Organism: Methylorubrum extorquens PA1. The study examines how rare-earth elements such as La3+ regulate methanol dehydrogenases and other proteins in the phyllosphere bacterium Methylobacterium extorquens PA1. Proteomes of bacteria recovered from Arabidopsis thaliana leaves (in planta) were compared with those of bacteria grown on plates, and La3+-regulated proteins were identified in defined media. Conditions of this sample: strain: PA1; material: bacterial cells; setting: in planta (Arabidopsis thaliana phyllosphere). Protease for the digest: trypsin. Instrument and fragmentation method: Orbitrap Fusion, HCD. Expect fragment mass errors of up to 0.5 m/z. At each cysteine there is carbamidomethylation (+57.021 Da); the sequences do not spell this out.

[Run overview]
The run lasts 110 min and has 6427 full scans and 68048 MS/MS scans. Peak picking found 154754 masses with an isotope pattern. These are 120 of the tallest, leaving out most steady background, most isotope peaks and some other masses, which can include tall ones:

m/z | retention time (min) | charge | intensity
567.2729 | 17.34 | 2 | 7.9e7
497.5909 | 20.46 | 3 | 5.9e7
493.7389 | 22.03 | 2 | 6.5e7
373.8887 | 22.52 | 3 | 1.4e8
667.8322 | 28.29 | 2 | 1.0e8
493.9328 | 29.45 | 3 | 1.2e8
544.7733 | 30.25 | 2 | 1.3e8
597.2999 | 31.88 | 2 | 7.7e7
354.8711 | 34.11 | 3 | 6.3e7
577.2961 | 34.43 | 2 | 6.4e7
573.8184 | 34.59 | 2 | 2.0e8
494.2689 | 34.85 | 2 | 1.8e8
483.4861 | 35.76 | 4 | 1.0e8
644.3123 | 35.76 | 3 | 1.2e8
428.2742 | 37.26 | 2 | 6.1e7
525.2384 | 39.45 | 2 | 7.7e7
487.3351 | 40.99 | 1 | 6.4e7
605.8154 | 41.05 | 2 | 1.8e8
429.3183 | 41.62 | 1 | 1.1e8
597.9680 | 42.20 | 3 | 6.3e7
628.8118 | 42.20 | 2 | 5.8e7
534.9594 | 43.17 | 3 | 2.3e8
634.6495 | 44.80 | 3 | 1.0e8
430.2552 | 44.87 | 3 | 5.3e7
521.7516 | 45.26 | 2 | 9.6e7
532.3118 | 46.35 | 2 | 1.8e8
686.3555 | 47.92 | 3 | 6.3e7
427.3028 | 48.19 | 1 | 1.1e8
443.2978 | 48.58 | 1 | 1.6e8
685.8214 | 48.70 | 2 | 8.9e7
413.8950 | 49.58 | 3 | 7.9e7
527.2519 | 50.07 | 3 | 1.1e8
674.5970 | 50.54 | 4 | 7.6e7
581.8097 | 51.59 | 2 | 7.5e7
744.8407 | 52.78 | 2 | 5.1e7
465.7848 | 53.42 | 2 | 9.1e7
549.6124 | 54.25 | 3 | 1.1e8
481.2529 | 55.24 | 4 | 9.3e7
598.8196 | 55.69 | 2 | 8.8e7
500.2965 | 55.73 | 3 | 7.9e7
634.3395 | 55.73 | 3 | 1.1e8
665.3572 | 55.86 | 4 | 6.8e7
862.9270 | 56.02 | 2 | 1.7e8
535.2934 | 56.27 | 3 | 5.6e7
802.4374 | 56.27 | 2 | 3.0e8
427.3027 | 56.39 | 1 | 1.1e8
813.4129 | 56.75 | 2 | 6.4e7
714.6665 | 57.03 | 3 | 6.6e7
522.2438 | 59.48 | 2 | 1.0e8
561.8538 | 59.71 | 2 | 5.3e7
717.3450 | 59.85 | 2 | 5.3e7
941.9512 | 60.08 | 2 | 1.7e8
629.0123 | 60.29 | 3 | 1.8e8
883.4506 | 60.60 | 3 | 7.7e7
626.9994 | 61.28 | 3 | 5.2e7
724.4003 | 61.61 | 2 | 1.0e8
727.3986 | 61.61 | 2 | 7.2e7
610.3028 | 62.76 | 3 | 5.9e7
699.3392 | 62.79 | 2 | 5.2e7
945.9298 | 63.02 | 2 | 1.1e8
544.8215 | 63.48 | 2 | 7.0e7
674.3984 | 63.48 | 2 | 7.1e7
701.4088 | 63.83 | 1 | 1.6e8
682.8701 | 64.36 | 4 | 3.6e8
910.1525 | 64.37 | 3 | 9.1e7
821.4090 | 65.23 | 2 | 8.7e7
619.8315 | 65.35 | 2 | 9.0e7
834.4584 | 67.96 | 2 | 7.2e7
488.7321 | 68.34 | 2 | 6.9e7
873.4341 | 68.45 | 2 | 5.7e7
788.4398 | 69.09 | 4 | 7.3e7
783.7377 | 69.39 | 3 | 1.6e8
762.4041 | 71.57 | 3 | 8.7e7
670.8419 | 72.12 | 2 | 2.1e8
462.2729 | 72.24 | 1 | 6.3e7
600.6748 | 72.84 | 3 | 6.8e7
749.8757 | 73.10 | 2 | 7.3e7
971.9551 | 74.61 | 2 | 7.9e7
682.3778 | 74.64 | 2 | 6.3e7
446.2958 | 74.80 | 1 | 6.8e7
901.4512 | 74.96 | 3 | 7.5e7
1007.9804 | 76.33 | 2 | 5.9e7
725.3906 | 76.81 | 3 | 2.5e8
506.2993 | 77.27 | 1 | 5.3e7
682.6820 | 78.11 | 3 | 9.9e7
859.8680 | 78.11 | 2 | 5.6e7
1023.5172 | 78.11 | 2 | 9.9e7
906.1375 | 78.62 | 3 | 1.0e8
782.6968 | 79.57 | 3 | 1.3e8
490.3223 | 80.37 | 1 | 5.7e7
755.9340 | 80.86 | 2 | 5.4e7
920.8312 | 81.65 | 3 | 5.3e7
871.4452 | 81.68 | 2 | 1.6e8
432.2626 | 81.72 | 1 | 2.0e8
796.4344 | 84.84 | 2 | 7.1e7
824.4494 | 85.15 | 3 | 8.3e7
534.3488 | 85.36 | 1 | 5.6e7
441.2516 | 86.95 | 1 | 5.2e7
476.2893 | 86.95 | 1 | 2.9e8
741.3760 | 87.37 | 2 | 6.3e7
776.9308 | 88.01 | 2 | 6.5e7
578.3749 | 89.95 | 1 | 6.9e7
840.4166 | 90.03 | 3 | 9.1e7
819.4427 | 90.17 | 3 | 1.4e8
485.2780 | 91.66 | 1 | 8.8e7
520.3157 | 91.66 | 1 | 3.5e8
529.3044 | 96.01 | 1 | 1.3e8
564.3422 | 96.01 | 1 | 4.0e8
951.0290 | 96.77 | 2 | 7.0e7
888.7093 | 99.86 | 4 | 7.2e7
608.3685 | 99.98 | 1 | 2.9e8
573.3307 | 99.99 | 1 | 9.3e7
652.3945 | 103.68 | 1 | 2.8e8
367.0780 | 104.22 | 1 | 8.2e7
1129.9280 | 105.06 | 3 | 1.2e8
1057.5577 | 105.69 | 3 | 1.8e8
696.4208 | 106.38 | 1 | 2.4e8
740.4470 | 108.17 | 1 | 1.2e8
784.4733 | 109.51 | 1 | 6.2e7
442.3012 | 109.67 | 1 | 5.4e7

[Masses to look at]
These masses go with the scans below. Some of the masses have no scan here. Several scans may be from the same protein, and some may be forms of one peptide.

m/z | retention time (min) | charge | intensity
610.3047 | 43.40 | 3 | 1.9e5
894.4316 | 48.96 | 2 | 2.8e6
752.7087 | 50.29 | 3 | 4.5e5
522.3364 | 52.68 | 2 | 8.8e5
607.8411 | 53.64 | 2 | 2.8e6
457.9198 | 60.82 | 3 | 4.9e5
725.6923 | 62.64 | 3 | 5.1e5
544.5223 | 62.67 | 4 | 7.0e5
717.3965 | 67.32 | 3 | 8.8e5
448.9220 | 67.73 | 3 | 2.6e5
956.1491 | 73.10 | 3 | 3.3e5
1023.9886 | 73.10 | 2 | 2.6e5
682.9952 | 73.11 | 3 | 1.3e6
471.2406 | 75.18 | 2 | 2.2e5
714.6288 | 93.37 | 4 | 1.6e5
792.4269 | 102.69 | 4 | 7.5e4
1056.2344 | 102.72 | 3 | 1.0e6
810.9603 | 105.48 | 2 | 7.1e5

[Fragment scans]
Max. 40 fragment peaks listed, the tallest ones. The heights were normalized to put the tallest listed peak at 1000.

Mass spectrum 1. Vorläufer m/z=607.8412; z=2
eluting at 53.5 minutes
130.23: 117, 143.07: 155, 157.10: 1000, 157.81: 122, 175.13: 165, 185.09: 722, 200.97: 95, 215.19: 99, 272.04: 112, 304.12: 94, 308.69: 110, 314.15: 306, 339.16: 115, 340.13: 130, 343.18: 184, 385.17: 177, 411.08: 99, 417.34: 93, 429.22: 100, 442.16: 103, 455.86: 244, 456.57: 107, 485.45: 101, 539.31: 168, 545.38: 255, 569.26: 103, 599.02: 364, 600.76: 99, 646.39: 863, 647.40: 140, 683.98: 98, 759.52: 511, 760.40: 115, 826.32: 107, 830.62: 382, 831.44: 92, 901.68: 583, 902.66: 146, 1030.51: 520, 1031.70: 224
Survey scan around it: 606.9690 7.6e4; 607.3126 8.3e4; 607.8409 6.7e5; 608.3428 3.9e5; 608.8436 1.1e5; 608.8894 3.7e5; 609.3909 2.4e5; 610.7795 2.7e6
Proposed peptides:
* AIEAALTQIER: 99%
Protein: Protein RecA (recA, A0A1S1P431, Methylorubrum extorquens)
Matched peaks:
157.10: a2
646.39: y5
185.09: b2
901.68: y8
1030.51: y9
759.52: y6
830.62: y7
599.02: precursor-H2O++
314.15: b3
545.38: y4
1031.70: y9 13C
385.17: b4
175.13: y1
902.66: y8 13C
647.40: y5 13C
760.40: y6 13C
569.26: b6
304.12: y2
417.34: y3
831.44: y7 13C

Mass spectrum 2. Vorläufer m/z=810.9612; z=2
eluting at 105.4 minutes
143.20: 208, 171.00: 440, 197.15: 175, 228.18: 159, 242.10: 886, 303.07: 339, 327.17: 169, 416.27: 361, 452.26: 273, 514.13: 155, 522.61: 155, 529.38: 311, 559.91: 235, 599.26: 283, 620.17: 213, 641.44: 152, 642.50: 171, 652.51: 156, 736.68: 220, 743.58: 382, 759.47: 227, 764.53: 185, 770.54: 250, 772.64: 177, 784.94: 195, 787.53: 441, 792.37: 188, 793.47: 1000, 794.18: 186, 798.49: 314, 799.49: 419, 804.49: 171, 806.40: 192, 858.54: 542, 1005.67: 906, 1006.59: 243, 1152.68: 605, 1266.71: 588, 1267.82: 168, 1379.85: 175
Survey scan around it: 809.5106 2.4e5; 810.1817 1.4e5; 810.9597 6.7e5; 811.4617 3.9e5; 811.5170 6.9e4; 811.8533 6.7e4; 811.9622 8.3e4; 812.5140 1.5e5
Proposed peptides:
* VAALNFFDTLIIAGR: 99%
Protein: Alcohol dehydrogenase zinc-binding domain protein (Mchl_0924, B7L252, Methylorubrum extorquens)
Matched peaks:
1005.67: y9
242.10: b3
1152.68: y10
1266.71: y11
858.54: y8
171.00: b2
743.58: y7
416.27: y4
303.07: y3
529.38: y5
599.26: b6-NH3
452.26: b5-NH3
1006.59: y9 13C
143.20: a2
1379.85: y12
642.50: y6
327.17: a4
1267.82: y11 13C

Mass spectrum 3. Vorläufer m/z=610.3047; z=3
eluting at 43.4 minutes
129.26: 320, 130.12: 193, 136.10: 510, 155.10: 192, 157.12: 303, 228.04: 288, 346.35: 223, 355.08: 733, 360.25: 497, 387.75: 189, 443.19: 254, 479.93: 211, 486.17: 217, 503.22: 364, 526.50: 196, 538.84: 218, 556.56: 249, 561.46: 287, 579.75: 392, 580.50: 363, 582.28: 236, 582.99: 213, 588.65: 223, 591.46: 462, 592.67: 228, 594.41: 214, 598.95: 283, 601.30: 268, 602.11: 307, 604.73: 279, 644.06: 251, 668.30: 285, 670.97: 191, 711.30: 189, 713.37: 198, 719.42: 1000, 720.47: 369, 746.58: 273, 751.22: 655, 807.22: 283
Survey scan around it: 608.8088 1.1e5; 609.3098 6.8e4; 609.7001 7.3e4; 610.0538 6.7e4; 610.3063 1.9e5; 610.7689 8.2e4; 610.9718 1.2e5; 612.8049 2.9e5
Proposed peptides: unidentified

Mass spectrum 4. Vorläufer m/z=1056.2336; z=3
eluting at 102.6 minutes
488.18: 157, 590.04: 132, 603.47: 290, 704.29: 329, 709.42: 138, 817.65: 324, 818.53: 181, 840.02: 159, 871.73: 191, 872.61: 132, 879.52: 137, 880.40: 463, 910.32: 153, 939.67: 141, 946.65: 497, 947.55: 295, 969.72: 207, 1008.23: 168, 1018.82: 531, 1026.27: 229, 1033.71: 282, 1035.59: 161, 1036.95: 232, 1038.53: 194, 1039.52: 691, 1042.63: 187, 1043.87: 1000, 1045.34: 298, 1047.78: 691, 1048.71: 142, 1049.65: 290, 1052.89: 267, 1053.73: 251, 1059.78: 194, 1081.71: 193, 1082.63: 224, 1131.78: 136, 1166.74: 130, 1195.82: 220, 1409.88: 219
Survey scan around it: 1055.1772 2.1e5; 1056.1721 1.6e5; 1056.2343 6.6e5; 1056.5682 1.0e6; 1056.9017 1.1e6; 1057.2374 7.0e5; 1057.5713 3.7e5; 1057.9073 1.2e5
Proposed peptides:
* KLGVNLDDLLISQPDTGEQALEITDTLVR: 90%
Protein: Protein RecA (recA, A0A1S1P431, Methylorubrum extorquens)
Matched peaks:
1043.87: y19++
1018.82: b19++
946.65: y8
817.65: y7
947.55: y8 13C
603.47: y5
1409.88: b13
1059.78: y9
1081.71: b10
1042.63: y9-NH3
818.53: y7 13C
879.52: y16++
1166.74: b22-H2O++ or a11

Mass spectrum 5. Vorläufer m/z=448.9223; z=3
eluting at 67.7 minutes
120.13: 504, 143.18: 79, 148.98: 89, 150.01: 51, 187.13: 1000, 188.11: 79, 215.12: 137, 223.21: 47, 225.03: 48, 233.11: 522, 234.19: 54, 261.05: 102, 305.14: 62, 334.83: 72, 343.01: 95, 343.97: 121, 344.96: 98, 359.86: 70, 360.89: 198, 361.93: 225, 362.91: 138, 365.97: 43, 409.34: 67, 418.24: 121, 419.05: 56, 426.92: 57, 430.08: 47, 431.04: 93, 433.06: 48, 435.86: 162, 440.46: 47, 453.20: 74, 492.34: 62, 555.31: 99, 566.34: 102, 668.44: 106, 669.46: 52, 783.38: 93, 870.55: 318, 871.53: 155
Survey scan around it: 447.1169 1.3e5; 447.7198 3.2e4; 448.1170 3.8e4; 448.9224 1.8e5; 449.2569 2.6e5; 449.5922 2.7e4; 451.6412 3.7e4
Proposed peptides:
* TLFLSDLHLGTK: 99%
Protein: Calcineurin-like phosphoesterase domain-containing protein (TK0001_4182, A0A2N9ATW4, Methylorubrum extorquens)
Matched peaks:
187.13: a2
120.13: immonium F
870.55: y8
435.86: y8++
871.53: y8 13C
215.12: b2
418.24: y4
668.44: y6
555.31: y5
783.38: y7
334.83: y6++
492.34: y9++
305.14: y3
669.46: y6 13C

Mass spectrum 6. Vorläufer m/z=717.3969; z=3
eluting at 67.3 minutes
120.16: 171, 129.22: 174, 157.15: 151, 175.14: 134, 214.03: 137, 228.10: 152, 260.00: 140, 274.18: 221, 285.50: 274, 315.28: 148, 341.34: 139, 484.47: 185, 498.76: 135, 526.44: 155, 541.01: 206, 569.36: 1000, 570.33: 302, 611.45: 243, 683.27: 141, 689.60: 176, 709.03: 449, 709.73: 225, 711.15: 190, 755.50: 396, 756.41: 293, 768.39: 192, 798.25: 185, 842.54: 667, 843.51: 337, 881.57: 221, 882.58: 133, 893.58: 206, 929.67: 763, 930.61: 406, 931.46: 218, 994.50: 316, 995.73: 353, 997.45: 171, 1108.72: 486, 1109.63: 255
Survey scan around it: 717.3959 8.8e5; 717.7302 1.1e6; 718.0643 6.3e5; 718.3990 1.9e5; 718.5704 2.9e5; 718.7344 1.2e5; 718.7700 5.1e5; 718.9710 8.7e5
Proposed peptides:
* FLANHAGGILGGISSGEPVVVR: 99%
Protein: Chorismate synthase (aroC, A9W6U7, Methylorubrum extorquens)
Matched peaks:
569.36: y5
929.67: y9
842.54: y8
1108.72: b12
930.61: y9 13C
755.50: y7
843.51: y8 13C
994.50: b10
570.33: y5 13C
285.50: y5++
1109.63: b12 13C
611.45: b13++
274.18: y2
881.57: b9
768.39: b8
689.60: b15-H2O++
120.16: immonium F
526.44: b11++
157.15: y1-H2O
175.14: y1
882.58: b9 13C

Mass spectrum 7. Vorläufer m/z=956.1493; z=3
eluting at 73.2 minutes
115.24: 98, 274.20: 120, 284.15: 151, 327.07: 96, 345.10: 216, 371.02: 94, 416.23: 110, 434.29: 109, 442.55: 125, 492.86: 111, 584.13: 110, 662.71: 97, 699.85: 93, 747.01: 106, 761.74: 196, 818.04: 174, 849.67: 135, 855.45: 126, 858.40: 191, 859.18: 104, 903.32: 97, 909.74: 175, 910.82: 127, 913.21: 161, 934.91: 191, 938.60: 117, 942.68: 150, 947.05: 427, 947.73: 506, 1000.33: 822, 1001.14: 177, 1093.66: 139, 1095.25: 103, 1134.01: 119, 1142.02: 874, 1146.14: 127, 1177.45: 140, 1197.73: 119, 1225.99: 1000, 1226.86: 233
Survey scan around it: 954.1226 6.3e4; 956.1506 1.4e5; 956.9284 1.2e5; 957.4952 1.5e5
Proposed peptides: no peptide assigned

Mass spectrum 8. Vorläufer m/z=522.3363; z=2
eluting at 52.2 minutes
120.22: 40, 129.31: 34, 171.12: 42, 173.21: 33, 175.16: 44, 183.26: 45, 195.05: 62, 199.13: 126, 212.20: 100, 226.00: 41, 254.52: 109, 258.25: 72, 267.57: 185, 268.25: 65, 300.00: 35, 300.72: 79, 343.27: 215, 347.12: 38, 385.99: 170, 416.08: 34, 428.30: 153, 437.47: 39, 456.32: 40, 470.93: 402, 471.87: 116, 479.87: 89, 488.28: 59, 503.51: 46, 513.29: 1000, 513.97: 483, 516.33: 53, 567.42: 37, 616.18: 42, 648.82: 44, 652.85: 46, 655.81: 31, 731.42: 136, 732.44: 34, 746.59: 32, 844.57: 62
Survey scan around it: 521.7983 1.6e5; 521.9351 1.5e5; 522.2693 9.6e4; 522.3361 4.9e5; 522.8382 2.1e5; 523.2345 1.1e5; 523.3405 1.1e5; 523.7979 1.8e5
Proposed peptides: no reliable match

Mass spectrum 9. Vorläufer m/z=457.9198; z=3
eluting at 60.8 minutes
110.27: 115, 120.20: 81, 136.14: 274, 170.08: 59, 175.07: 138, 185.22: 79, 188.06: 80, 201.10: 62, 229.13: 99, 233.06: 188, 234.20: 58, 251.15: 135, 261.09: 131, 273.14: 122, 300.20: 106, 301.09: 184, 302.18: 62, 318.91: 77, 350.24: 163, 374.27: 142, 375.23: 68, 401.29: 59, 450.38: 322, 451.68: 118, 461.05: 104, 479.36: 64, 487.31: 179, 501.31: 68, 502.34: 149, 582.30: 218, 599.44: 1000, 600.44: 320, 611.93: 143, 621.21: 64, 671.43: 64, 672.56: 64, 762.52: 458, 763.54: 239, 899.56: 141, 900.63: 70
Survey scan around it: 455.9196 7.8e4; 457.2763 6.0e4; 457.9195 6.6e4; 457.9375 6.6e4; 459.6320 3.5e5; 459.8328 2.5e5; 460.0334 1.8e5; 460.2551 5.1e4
Proposed peptides:
* MEVLHYPTLLR: 99%
Protein: Calcineurin-like phosphoesterase domain-containing protein (TK0001_4182, A0A2N9ATW4, Methylorubrum extorquens)
Matched peaks:
599.44: y5 or b10++
762.52: y6
450.38: y7++
136.14: immonium Y
763.54: y6 13C
582.30: a5 or y5-NH3
233.06: a2
502.34: y4
611.93: y10-H2O++
899.56: y7
175.07: y1
261.09: b2
110.27: immonium H
300.20: y5++
900.63: y7 13C
621.21: y10++
201.10: y3++
401.29: y3

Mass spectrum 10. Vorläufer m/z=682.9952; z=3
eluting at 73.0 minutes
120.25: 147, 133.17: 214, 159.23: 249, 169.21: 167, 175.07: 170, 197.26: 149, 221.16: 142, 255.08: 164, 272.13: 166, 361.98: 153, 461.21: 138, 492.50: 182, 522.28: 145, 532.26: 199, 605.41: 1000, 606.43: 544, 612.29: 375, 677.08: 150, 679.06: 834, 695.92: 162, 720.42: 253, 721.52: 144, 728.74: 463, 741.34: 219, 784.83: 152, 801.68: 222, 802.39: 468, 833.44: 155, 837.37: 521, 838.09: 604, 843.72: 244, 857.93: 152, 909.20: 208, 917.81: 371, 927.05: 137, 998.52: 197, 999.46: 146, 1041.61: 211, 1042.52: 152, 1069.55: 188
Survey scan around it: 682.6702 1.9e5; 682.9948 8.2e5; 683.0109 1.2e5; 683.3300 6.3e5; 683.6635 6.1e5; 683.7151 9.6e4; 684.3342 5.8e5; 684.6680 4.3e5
Proposed peptides:
* GGVCAFVDAEHALDPVYAR: 99%
Protein: Protein RecA (recA, A0A1S1P431, Methylorubrum extorquens)
Matched peaks:
605.41: y5
679.06: y12++
837.37: y15++
802.39: y14++
728.74: y13++
612.29: y16+++
917.81: y16++
720.42: y6
1041.61: y9
175.07: y1
833.44: y7
1042.52: y9 13C
677.08: precursor-H2O+++
120.25: immonium F
721.52: y6 13C

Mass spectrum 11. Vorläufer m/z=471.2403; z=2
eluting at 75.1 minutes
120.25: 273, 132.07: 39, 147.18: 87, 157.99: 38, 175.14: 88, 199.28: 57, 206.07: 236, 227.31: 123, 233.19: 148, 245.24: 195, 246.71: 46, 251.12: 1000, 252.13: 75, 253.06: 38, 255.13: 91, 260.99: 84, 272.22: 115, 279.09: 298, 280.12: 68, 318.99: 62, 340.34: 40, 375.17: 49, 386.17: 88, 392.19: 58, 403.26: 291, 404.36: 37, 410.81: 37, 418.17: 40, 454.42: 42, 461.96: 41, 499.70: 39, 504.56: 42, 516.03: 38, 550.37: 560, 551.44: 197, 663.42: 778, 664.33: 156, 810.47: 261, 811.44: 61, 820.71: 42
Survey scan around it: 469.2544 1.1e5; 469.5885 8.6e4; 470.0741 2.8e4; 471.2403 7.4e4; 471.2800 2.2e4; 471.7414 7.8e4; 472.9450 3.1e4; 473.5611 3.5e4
Proposed peptides:
* MFLFMPR: 99%
Protein: Major royal jelly protein (KEC54_03380, A0AAX3WJH3, Methylorubrum extorquens)
Matched peaks:
251.12: a2
663.42: y5
550.37: y4
279.09: b2
403.26: y3
120.25: immonium F
810.47: y6
551.44: y4 13C
664.33: y5 13C
272.22: y2
255.13: y2-NH3
175.14: y1
386.17: y3-NH3
811.44: y6 13C
392.19: b3
375.17: b3-NH3
404.36: y3 13C

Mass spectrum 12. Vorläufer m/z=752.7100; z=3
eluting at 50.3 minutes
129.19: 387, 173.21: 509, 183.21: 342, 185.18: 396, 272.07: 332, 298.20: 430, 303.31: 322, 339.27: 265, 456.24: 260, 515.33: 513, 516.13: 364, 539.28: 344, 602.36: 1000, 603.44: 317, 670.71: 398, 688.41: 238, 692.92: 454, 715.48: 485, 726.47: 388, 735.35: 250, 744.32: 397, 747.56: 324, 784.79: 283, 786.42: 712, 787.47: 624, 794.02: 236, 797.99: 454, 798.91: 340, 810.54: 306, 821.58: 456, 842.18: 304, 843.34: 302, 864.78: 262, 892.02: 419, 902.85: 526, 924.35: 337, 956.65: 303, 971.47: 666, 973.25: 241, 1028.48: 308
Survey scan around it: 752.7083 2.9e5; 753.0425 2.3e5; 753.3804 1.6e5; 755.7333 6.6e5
Proposed peptides:
* EADGTTSPIKGGAN(deam)GIALSPDGAR: 80%
Protein: Major royal jelly protein (KEC54_03380, A0AAX3WJH3, Methylorubrum extorquens), if the peptide is right
Matched peaks:
602.36: y6
786.42: y8
971.47: y21++
515.33: y5
173.21: a2
715.48: y7
692.92: y15++
797.99: y17++
892.02: y19++
303.31: y3
603.44: y6 13C
1028.48: y22++
956.65: y10
456.24: b5-H2O

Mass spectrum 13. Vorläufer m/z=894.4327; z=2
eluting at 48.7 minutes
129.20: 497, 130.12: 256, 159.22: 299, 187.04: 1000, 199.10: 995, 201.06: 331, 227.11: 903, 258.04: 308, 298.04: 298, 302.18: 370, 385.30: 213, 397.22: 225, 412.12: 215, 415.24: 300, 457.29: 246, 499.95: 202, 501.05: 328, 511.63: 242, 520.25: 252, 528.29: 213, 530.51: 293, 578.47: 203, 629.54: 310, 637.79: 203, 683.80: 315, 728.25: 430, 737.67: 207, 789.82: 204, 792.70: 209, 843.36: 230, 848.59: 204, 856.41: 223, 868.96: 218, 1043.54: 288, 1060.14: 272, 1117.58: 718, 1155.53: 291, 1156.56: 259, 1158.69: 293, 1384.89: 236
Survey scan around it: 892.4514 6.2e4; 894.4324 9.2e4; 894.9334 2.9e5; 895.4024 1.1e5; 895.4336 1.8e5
Proposed peptides:
* ILETAKPTADDLDEGEA: 90%
Protein: Protein RecA (recA, A0A1S1P431, Methylorubrum extorquens)
Matched peaks:
199.10: a2
227.11: b2
201.06: y2-H2O
1155.53: b11
1156.56: b11 13C
520.25: y5
457.29: b4
528.29: b5
578.47: b11++

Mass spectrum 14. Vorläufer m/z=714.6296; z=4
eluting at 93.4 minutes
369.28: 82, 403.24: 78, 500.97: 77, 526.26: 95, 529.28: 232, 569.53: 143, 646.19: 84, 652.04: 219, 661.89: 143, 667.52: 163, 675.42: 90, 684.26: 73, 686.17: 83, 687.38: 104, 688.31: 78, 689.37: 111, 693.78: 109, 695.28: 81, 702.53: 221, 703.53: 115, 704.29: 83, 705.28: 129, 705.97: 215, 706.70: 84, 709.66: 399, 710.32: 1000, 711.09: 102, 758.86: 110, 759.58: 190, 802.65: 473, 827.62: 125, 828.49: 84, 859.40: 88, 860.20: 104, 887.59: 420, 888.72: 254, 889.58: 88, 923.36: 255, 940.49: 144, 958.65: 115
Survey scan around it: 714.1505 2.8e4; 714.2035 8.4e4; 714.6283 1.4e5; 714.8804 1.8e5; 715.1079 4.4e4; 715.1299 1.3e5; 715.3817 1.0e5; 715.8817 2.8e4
Proposed peptides:
* VPEAVSDEIAAGLSITYGTTLHALRDR: 90%
Protein: Alcohol dehydrogenase zinc-binding domain protein (Mchl_0924, B7L252, Methylorubrum extorquens)
Matched peaks:
710.32: precursor-H2O++++
802.65: y14++
887.59: y16++ or b18++
702.53: y12++
652.04: y11++
940.49: b9
958.65: y18++
859.40: y15++ or b17++

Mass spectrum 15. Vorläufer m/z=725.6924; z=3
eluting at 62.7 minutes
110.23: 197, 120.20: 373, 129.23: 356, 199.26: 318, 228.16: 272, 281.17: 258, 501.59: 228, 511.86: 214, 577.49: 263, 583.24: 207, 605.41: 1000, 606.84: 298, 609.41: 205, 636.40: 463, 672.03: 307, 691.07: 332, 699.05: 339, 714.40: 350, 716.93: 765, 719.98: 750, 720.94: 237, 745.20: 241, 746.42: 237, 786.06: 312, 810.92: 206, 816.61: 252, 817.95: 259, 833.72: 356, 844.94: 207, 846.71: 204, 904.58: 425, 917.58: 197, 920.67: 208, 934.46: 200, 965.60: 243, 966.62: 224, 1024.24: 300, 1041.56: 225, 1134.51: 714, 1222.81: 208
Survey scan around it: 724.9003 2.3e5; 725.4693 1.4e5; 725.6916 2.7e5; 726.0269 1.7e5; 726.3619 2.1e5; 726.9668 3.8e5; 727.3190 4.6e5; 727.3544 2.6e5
Relative to scan 10, this peptide measures about 128.09 Da heavier. Shared peaks include scan 10's y5, y7, y9 and y16++.
Proposed peptides:
* KGGVCAFVDAEHALDPVYAR: 99%
Protein: Protein RecA (recA, A0A1S1P431, Methylorubrum extorquens)
Matched peaks:
605.41: y5
719.98: precursor-H2O+++
1134.51: b11
636.40: b12++
904.58: y8
120.20: immonium F
833.72: y7
786.06: b15++
672.03: b13++
1024.24: y19++
228.16: y2-H2O
965.60: b18++
1041.56: y9
934.46: b9
917.58: y16++
110.23: immonium H

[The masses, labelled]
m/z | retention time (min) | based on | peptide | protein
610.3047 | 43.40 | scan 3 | unassigned | -
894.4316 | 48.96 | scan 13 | ILETAKPTADDLDEGEA | recA
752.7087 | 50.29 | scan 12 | EADGTTSPIKGGAN(deam)GIALSPDGAR (uncertain) | Major royal jelly protein (A0AAX3WJH3), if the peptide is right
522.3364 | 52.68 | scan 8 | unassigned | -
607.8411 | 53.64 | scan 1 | AIEAALTQIER | recA
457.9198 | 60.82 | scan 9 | MEVLHYPTLLR | Calcineurin-like phosphoesterase domain-containing protein (A0A2N9ATW4)
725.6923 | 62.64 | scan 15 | KGGVCAFVDAEHALDPVYAR | recA
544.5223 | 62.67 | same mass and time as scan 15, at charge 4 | KGGVCAFVDAEHALDPVYAR | recA
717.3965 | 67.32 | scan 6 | FLANHAGGILGGISSGEPVVVR | aroC
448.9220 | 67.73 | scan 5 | TLFLSDLHLGTK | Calcineurin-like phosphoesterase domain-containing protein (A0A2N9ATW4)
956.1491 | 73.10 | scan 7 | unassigned | -
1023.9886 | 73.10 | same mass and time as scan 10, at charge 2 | GGVCAFVDAEHALDPVYAR | recA
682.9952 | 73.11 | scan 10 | GGVCAFVDAEHALDPVYAR | recA
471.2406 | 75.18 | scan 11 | MFLFMPR | Major royal jelly protein (A0AAX3WJH3)
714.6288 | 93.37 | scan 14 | VPEAVSDEIAAGLSITYGTTLHALRDR | Alcohol dehydrogenase zinc-binding domain protein (B7L252)
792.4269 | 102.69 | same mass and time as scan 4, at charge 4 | KLGVNLDDLLISQPDTGEQALEITDTLVR | recA
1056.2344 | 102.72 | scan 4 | KLGVNLDDLLISQPDTGEQALEITDTLVR | recA
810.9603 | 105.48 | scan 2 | VAALNFFDTLIIAGR | Alcohol dehydrogenase zinc-binding domain protein (B7L252)

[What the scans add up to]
- Scans 1, 4, 10, 13 and 15: 5 peptides of Protein RecA (recA, A0A1S1P431, Methylorubrum extorquens). These scans cover residues 24-34, 102-150 and 350-366 of its 366 residues.
- Scans 2 and 14: 2 peptides of Alcohol dehydrogenase zinc-binding domain protein (Mchl_0924, B7L252, Methylorubrum extorquens). These scans cover residues 36-50 and 108-134 of its 326 residues.
- Scans 5 and 9: 2 peptides of Calcineurin-like phosphoesterase domain-containing protein (TK0001_4182, A0A2N9ATW4, Methylorubrum extorquens). These scans cover residues 13-24 and 243-253 of its 270 residues.